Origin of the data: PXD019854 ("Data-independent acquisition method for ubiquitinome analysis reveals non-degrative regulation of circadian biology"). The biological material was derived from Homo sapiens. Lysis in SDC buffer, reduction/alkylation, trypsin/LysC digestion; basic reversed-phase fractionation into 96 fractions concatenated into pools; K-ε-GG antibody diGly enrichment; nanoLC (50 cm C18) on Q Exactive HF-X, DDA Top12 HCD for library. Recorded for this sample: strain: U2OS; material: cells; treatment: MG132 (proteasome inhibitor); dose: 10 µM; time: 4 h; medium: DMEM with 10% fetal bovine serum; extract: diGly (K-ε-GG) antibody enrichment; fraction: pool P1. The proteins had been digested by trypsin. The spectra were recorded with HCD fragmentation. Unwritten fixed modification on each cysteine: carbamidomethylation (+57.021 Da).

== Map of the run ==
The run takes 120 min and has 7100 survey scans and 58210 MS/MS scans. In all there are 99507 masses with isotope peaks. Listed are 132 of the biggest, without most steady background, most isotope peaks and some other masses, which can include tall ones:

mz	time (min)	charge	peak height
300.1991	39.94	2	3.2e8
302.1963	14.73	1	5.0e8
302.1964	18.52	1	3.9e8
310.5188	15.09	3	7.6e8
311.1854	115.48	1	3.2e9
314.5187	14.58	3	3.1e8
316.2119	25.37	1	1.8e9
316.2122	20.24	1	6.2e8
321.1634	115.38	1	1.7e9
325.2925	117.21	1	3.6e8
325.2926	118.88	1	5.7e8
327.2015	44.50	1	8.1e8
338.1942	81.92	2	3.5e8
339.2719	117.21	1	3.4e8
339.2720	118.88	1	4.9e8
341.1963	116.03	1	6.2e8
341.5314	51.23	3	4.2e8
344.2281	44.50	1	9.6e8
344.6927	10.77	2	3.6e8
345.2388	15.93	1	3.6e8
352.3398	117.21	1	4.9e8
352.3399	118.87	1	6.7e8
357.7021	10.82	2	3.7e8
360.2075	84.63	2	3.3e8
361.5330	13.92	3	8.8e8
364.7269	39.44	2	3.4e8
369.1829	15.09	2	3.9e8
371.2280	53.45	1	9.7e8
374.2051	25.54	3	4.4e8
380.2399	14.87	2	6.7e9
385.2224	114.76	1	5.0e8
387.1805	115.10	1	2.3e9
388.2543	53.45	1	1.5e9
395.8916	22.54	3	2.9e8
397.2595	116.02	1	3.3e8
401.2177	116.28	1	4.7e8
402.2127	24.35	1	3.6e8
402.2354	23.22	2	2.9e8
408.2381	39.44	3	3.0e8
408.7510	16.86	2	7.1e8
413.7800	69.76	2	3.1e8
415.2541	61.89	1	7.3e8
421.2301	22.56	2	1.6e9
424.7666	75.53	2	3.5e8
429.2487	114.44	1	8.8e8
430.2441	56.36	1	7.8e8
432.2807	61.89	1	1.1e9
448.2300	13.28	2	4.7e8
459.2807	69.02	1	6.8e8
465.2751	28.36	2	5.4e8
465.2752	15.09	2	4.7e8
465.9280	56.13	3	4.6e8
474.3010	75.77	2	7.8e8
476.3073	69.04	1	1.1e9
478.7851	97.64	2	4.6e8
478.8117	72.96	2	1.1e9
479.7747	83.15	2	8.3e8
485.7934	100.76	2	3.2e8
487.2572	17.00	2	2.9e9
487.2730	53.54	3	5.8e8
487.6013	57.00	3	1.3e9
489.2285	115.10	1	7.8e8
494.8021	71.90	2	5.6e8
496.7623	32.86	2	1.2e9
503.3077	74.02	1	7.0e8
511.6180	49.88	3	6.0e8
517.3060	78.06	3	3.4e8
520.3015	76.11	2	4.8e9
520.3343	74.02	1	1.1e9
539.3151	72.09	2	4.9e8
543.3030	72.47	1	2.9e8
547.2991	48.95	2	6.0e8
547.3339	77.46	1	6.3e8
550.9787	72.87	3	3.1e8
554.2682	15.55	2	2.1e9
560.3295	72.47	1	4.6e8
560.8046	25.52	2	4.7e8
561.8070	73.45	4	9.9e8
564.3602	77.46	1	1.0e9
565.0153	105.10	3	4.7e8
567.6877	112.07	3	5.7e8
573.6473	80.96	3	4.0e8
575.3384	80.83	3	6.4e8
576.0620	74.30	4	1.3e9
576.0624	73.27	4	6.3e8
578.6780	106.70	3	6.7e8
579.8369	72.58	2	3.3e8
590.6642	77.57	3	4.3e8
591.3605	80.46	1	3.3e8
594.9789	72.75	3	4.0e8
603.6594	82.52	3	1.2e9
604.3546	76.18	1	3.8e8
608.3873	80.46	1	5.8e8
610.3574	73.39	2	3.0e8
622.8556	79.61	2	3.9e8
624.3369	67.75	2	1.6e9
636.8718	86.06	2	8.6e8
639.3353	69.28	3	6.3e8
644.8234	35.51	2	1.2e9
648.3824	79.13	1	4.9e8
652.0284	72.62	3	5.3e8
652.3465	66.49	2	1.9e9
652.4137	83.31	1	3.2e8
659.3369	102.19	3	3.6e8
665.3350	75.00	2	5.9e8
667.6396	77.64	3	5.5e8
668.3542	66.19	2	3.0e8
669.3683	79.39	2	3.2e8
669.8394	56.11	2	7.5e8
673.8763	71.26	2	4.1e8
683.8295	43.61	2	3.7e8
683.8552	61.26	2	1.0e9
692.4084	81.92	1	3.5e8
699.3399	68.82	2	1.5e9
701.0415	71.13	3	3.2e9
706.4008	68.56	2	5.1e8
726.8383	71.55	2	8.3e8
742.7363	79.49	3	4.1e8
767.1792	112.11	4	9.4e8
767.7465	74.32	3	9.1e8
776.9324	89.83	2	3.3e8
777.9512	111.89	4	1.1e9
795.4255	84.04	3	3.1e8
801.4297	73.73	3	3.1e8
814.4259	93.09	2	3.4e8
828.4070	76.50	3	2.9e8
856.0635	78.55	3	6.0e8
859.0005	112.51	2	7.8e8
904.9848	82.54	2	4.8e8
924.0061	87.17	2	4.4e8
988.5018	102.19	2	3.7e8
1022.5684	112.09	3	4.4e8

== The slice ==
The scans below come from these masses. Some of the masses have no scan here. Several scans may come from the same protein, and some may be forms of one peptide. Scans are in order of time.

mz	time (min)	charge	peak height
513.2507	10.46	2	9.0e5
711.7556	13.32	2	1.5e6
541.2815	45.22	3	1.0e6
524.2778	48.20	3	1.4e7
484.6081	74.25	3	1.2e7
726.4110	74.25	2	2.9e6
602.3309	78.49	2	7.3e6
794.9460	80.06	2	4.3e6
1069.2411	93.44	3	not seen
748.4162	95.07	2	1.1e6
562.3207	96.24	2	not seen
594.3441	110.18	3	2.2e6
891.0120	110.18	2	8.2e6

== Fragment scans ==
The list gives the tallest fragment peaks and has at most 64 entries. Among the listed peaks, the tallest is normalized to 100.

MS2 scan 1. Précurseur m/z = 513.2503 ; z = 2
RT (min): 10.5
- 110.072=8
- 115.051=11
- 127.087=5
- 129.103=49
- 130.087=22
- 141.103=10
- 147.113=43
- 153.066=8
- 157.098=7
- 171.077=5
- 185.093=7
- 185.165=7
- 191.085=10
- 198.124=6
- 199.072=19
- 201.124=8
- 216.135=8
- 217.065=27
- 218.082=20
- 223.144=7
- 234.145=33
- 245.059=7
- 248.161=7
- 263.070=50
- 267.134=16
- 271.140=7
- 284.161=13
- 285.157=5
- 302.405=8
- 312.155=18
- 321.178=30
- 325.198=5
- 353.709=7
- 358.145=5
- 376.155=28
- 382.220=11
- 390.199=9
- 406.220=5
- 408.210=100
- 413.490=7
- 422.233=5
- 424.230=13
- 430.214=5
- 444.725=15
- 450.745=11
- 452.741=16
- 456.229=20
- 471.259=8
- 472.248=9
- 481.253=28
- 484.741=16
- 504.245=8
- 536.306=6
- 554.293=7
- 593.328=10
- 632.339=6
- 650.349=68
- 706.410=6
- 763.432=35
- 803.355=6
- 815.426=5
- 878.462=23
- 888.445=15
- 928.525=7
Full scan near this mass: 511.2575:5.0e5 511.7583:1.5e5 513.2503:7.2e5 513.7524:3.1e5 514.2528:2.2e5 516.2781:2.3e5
Annotated peaks: y1-H2O 129.103 | y1-NH3 130.087 | y1 147.113 | b2-CH4SO 199.072 | y2-H2O 216.135 | y2 234.145 | b2-H2O 245.059 | b2 263.070 | b3-CH4SO 312.155 | y3 321.178 | b3-H2O 358.145 | b3 376.155 | y6++ 382.220 | y4-H2O 390.199 | y4 408.210 | internal DLK[GG] 471.259 | precursor-CH4SO++ 481.253 | precursor-H2O++ 504.245 | b4-CH4SO 554.293 | y5-H2O 632.339 | y5 650.349 | y6 763.432 | y7 878.462
Putative peptide: M[Oxidation]DLK[GG]SSSK (0.99)
Protein: Rho guanine nucleotide exchange factor 18 (ARHGEF18, Q6ZSZ5)

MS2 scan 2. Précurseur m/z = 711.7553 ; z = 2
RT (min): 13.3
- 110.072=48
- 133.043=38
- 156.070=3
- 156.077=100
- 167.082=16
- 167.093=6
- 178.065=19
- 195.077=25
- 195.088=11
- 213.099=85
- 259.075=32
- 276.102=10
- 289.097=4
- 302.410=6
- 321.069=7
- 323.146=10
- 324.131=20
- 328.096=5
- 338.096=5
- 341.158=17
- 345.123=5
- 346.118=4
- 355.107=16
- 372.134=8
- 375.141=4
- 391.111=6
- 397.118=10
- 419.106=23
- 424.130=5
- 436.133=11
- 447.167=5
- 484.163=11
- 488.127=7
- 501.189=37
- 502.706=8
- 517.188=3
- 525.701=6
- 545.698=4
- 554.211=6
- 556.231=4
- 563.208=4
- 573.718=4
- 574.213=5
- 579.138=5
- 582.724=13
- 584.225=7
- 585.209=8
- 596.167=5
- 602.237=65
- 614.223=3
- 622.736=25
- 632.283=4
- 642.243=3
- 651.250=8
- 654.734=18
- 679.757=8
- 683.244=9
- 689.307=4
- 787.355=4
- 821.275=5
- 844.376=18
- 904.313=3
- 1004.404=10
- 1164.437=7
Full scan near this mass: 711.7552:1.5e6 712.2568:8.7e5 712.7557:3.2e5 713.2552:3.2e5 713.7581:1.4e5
Annotated peaks: imm H 110.072 | imm C(cam) 133.043 | y1 156.077 | b2-CH4SO 195.077 | y2-H2O 195.088 | y2 213.099 | b2 259.075 | internal CQ 289.097 | internal CC 321.069 | y3-H2O 323.146 | y3-NH3 324.131 | y3 341.158 | internal CQG 346.118 | b3-CH4SO 355.107 | a3 391.111 | b3 419.106 | internal TCQG 447.167 | y4-NH3 484.163 | y4 501.189 | y7++ 502.706 | internal CCK[GG] 563.208 | y8-H2O++ 573.718 | y8-NH3++ 574.213 | b4 579.138 | y8++ 582.724 | y5-H2O 584.225 | y5-NH3 585.209 | y5 602.237 | internal K[GG]TCQ 632.283 | precursor-CH4SO++ 679.757 | b5 821.275 | y6 844.376 | b6-H2O 904.313 | y7 1004.404 | y8 1164.437
Putative peptide: [Gln->pyro-Glu]-QM[Oxidation]CCK[GG]TCQGH (0.99)
Protein: A disintegrin and metalloproteinase with thrombospondin motifs 6 (ADAMTS6, Q9UKP5)

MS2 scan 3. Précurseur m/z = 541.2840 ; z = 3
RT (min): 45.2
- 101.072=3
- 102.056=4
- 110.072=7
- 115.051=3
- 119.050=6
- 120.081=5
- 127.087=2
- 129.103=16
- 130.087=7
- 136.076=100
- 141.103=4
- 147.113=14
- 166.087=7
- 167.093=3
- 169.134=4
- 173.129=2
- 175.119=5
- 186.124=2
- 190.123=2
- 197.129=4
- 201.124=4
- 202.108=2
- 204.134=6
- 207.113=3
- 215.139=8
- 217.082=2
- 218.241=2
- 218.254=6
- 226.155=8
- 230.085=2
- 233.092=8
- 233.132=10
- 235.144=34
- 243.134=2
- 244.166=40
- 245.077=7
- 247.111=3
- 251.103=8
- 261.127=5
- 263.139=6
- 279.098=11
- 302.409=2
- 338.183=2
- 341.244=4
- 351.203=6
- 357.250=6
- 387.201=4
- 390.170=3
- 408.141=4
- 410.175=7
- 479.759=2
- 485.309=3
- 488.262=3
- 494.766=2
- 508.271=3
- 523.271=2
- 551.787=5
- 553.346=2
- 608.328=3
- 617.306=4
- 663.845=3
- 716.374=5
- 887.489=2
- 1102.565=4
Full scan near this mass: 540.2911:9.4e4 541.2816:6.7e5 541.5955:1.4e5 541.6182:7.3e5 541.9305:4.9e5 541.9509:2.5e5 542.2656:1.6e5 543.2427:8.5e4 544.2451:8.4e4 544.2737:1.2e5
Annotated peaks: imm Q 101.072 | imm E 102.056 | y1-H2O 129.103 | y1-NH3 130.087 | imm Y 136.076 | y1 147.113 | internal LE-CO 215.139 | y2-H2O 226.155 | internal M[Oxidation]L-CO 233.132 | a2 235.144 | internal LE 243.134 | y2 244.166 | internal VM[Oxidation] 247.111 | internal M[Oxidation]L 261.127 | b2 263.139 | y3 357.250 | internal M[Oxidation]LE 390.170 | b3 410.175 | y4 485.309
Putative peptide: YVM[Oxidation]LEENK[GG]QLPK (0.90)
Protein: Protein patched homolog 1 (PTCH1, Q13635)

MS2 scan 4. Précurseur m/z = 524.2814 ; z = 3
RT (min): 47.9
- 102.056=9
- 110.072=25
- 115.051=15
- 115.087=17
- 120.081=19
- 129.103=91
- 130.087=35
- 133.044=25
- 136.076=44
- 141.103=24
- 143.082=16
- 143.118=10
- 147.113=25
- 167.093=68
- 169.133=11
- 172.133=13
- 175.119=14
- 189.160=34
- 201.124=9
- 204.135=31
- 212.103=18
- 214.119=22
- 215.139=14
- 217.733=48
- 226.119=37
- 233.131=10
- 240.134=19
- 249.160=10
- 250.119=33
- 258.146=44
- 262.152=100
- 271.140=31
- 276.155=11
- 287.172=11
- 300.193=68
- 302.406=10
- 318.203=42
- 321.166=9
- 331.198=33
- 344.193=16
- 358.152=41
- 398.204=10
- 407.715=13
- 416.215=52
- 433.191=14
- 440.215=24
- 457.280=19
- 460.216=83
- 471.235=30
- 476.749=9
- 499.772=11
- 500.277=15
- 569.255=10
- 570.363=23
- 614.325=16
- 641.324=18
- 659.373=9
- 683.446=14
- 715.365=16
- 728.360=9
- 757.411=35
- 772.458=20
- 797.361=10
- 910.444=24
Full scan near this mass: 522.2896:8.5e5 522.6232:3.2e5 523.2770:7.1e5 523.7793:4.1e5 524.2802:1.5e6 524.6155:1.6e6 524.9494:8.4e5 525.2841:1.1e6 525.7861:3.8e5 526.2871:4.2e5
Annotated peaks: y1-H2O 129.103 | y1-NH3 130.087 | imm C(cam) 133.044 | y1 147.113 | y2 204.135 | y6++ 321.166 | b2 344.193 | y4-H2O 398.204 | y4 416.215 | b3 457.280 | b4 570.363 | y11++ 614.325 | y6 641.324 | b5 683.446 | y7 728.360
Putative peptide: K[GG]TLLLCSPQPDGK (0.99)
Protein: tRNA-splicing endonuclease subunit Sen34 (TSEN34, Q9BSV6)

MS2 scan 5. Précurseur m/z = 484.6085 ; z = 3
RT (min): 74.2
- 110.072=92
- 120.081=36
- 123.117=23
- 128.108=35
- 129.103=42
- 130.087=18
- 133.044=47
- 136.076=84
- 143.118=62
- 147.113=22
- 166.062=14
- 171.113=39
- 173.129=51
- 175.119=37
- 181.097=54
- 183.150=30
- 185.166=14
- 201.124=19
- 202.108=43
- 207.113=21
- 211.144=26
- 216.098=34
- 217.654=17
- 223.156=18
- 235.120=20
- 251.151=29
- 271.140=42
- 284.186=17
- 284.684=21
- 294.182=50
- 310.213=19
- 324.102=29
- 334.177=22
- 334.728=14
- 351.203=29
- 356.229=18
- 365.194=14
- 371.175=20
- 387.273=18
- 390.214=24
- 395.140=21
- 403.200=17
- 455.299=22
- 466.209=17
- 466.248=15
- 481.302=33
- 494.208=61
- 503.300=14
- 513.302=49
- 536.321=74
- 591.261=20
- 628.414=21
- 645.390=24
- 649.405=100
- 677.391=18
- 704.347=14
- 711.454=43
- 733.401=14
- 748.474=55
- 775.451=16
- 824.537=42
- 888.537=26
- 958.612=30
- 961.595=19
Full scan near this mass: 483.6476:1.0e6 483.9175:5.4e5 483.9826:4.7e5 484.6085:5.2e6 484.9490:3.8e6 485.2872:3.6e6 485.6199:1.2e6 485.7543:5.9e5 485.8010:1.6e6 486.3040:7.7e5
Annotated peaks: imm F 120.081 | y1-H2O 129.103 | y1-NH3 130.087 | imm C(cam) 133.044 | imm Y 136.076 | a2 143.118 | y1 147.113 | b2 171.113 | y2 294.182 | internal PLV 310.213 | b3 334.177 | internal CPL 371.175 | internal AYC 395.140 | internal VLK[GG] 455.299 | b4 494.208 | internal LK[GG]F 503.300 | y3 536.321 | b5 591.261 | y4 649.405 | b6 704.347 | y5 748.474 | y7 958.612
Putative peptide: VAYCPLVLK[GG]FK (0.99)
Protein: A disintegrin and metalloproteinase with thrombospondin motifs 6 (ADAMTS6, Q9UKP5)
Probably mixed in: VTNLHLM[Oxidation]LQLVR [z=3] - y1 175.119 | b2 201.124 | y3 387.273 | y5 628.414 | y6 775.451 | y7 888.537

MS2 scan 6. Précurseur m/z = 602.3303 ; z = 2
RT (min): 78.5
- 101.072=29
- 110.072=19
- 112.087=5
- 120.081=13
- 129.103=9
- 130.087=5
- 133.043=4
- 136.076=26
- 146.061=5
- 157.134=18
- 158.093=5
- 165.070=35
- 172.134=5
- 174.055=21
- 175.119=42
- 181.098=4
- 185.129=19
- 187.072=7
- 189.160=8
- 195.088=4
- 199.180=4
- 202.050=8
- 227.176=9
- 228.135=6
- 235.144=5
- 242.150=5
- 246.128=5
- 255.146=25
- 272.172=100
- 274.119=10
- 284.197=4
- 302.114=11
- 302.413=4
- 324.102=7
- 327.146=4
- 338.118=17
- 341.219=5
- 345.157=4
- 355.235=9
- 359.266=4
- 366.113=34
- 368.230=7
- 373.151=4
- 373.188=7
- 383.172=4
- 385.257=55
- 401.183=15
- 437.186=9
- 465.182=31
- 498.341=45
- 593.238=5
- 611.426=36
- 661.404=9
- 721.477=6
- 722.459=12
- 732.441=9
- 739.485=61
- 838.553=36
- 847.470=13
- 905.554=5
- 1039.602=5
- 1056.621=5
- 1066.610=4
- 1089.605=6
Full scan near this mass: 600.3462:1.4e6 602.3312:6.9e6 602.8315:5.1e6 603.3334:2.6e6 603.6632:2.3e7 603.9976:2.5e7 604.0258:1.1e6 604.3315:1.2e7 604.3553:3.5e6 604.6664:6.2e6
Annotated peaks: imm Q 101.072 | imm R-NH3 112.087 | y1-NH3 158.093 | y1 175.119 | internal LL-CO 199.180 | internal LL 227.176 | internal VQ 228.135 | internal QL 242.150 | y2-NH3 255.146 | y2 272.172 | b2-CH4SO 302.114 | a2 338.118 | internal VQL 341.219 | internal QLL 355.235 | b2 366.113 | y3-NH3 368.230 | y3 385.257 | b3-CH4SO 401.183 | a3 437.186 | b3 465.182 | y4 498.341 | b4 593.238 | y5 611.426 | y6-NH3 722.459 | y6 739.485 | y7 838.553 | y8-NH3 1039.602 | y8 1056.621
Putative peptide: M[Oxidation]W[Dioxidation]VQLLIPR (0.90)
Protein: Proteasome activator complex subunit 3 (PSME3, P61289)

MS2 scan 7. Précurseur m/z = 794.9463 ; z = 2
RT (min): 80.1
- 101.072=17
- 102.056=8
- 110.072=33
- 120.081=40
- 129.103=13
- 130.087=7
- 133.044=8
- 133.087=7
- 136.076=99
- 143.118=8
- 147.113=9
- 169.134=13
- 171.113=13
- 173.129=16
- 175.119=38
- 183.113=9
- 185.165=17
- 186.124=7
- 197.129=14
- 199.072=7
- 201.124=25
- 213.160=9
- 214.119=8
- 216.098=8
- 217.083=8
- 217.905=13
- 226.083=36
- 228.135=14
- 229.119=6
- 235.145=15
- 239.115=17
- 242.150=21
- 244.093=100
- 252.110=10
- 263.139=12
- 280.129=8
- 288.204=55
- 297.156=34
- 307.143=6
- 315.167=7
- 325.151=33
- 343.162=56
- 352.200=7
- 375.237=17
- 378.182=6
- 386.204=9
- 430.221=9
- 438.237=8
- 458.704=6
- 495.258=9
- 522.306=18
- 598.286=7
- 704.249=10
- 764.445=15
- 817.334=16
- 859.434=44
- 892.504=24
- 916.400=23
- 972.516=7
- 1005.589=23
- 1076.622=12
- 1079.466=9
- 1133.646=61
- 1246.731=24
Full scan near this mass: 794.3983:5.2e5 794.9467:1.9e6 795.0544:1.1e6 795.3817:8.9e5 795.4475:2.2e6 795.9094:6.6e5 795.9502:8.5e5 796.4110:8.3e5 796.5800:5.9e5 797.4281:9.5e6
Annotated peaks: imm Q 101.072 | a1 102.056 | imm F 120.081 | internal LG-CO 143.118 | internal LG 171.113 | internal SL-CO 173.129 | y1 175.119 | internal SL-H2O 183.113 | internal VL-CO 185.165 | internal NV-CO 186.124 | internal SL 201.124 | internal VL 213.160 | internal NV 214.119 | a2 216.098 | b2-H2O 226.083 | internal LQ 242.150 | b2 244.093 | y2 288.204 | a3 315.167 | b3-H2O 325.151 | b3 343.162 | y3 375.237 | b4-H2O 438.237 | b5-H2O 495.258 | y4 522.306 | y5 764.445 | y6 892.504 | y7 1005.589 | y8 1076.622 | y9 1133.646 | y10 1246.731
Putative peptide: ENVLGALQK[GG]FSLR (0.99)
Protein: LisH domain-containing protein ARMC9 (ARMC9, Q7Z3E5)

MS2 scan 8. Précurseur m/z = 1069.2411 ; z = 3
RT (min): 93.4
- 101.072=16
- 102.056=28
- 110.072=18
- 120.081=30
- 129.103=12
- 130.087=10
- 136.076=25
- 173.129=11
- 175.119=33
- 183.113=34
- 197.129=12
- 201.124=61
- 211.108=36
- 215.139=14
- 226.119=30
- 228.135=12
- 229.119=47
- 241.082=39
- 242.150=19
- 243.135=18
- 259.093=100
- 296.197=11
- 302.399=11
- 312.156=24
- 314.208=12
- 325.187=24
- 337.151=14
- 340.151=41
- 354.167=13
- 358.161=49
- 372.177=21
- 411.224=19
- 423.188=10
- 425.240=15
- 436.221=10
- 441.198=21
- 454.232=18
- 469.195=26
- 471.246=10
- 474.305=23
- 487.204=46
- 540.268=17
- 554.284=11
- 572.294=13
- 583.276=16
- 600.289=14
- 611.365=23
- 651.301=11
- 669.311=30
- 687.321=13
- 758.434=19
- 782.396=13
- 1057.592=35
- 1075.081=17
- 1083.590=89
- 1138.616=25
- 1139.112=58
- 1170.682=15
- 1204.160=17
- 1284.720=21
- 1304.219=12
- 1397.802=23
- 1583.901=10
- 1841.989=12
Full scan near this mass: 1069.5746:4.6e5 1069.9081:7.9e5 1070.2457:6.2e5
Annotated peaks: no assignments
Putative peptide: none found

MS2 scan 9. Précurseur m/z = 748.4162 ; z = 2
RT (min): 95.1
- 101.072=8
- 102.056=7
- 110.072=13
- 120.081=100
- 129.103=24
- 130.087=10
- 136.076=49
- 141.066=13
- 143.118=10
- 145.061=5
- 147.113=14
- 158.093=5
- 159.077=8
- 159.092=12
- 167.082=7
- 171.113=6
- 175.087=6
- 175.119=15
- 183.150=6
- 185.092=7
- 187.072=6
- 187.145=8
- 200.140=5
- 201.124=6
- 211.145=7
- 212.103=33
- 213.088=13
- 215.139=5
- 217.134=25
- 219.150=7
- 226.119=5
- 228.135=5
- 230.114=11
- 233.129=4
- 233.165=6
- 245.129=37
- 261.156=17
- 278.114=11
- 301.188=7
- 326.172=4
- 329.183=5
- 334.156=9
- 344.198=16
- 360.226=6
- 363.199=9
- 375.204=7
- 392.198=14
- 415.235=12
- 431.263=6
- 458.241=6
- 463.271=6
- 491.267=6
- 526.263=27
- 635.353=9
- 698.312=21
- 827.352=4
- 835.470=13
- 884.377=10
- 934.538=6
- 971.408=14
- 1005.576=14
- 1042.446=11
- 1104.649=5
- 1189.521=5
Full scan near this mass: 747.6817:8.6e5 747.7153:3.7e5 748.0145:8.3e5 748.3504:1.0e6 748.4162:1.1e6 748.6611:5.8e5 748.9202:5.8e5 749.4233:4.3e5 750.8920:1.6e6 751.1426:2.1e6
Annotated peaks: imm F 120.081 | y1-H2O 129.103 | y1-NH3 130.087 | y1 147.113 | a2 217.134 | b2 245.129 | y2 261.156 | internal PFV 344.198 | y3 360.226 | internal GFAV 375.204 | b3 392.198 | internal PFVA 415.235 | y4 431.263 | a4 463.271 | b4 491.267 | y6 635.353 | y8 835.470 | y9 934.538 | y10 1005.576 | y11 1104.649
Putative peptide: FPFVAVSIGFAVNK (0.90)
Protein: Inositol monophosphatase 1 (IMPA1, P29218)

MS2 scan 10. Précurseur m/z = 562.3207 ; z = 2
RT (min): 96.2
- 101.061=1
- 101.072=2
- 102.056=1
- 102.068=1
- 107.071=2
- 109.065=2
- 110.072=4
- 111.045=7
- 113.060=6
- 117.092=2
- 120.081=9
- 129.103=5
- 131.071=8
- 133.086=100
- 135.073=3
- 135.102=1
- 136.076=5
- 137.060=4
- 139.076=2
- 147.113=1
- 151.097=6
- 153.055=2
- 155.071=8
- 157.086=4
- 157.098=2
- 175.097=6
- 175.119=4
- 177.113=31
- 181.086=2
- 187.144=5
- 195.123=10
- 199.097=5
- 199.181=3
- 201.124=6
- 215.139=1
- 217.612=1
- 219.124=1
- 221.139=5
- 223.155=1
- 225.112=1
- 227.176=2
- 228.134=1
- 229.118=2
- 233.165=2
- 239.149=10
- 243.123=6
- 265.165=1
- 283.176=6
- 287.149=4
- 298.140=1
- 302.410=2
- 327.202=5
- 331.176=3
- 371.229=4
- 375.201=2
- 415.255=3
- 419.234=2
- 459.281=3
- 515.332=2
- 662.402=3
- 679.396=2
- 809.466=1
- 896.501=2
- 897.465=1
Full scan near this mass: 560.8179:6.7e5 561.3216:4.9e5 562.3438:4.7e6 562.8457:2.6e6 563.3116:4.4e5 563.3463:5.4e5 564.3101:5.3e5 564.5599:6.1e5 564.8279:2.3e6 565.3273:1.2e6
Annotated peaks: imm F 120.081 | y1 175.119 | a2 199.181 | b2 227.176 | y5 679.396 | y6 897.465
Putative peptide: ILW[Dioxidation]FIPFR (0.40)
Protein: Palmitoyltransferase ZDHHC21 (ZDHHC21, Q8IVQ6), if the peptide is right

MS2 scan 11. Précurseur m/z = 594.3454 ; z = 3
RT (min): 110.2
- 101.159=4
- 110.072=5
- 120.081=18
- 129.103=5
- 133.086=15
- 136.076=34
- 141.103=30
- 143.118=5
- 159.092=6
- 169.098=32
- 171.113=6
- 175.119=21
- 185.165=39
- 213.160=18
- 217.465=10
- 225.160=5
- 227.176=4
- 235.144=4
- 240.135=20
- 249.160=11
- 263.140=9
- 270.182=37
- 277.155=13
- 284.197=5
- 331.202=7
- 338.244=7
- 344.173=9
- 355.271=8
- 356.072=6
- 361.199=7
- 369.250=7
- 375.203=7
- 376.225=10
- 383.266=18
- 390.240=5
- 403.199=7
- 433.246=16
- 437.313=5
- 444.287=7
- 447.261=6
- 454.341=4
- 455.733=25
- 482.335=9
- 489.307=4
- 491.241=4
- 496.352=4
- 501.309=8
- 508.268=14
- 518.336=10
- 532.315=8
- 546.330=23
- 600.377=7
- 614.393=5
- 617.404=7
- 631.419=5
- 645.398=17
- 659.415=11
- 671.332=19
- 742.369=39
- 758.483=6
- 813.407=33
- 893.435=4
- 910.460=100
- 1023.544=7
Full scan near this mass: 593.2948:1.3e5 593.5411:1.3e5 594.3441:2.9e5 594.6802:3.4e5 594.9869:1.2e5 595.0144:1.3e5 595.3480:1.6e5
Annotated peaks: imm F 120.081 | imm Y 136.076 | internal PA-CO 141.103 | internal GL-CO 143.118 | imm W 159.092 | internal PA 169.098 | internal GL 171.113 | y1 175.119 | a2 185.165 | b2 213.160 | internal IL 227.176 | internal VY-CO 235.144 | internal PAA 240.135 | internal YI-CO 249.160 | internal VY 263.140 | b3 270.182 | internal YI 277.155 | y2-NH3 344.173 | a4 355.271 | y2 361.199 | internal VGLV 369.250 | internal LVY 376.225 | b4 383.266 | internal YIL 390.240 | internal PAAY 403.199 | internal GLVY 433.246 | a5 454.341 | y7++ 455.733 | b5 482.335 | internal LVYI 489.307 | y3-NH3 491.241 | y3 508.268 | a6 617.404 | b6 645.398 | y4 671.332 | y5 742.369 | b7 758.483 | y6 813.407 | y7-NH3 893.435 | y7 910.460 | y8 1023.544
Putative peptide: LVGLVYILPAAYFWR (0.99)
Protein: Heme A synthase COX15 (COX15, Q7KZN9)

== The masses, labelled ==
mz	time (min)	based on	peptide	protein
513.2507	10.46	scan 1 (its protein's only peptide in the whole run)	M[Oxidation]DLK[GG]SSSK	ARHGEF18 (rests on one peptide)
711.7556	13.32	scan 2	[Gln->pyro-Glu]-QM[Oxidation]CCK[GG]TCQGH	ADAMTS6
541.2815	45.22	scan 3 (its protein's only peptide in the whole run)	YVM[Oxidation]LEENK[GG]QLPK	PTCH1 (rests on one peptide)
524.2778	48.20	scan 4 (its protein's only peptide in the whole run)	K[GG]TLLLCSPQPDGK	TSEN34 (rests on one peptide)
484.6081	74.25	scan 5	VAYCPLVLK[GG]FK	ADAMTS6
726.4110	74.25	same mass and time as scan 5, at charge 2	VAYCPLVLK[GG]FK	ADAMTS6
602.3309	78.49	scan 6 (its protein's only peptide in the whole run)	M[Oxidation]W[Dioxidation]VQLLIPR	PSME3 (rests on one peptide)
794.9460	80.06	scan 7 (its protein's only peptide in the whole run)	ENVLGALQK[GG]FSLR	ARMC9 (rests on one peptide)
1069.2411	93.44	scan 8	no label	-
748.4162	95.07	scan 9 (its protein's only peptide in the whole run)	FPFVAVSIGFAVNK	IMPA1 (rests on one peptide)
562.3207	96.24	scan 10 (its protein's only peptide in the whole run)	ILW[Dioxidation]FIPFR (only a guess)	ZDHHC21, if the peptide is right (rests on one peptide)
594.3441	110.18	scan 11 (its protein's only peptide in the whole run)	LVGLVYILPAAYFWR	COX15 (rests on one peptide)
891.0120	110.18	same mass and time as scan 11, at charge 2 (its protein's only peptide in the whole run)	LVGLVYILPAAYFWR	COX15 (rests on one peptide)

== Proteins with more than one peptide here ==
- Scans 2 and 5: 2 peptides of A disintegrin and metalloproteinase with thrombospondin motifs 6 (ADAMTS6, Q9UKP5). These scans cover residues 1089-1099 and 1108-1117 of its 1117 residues.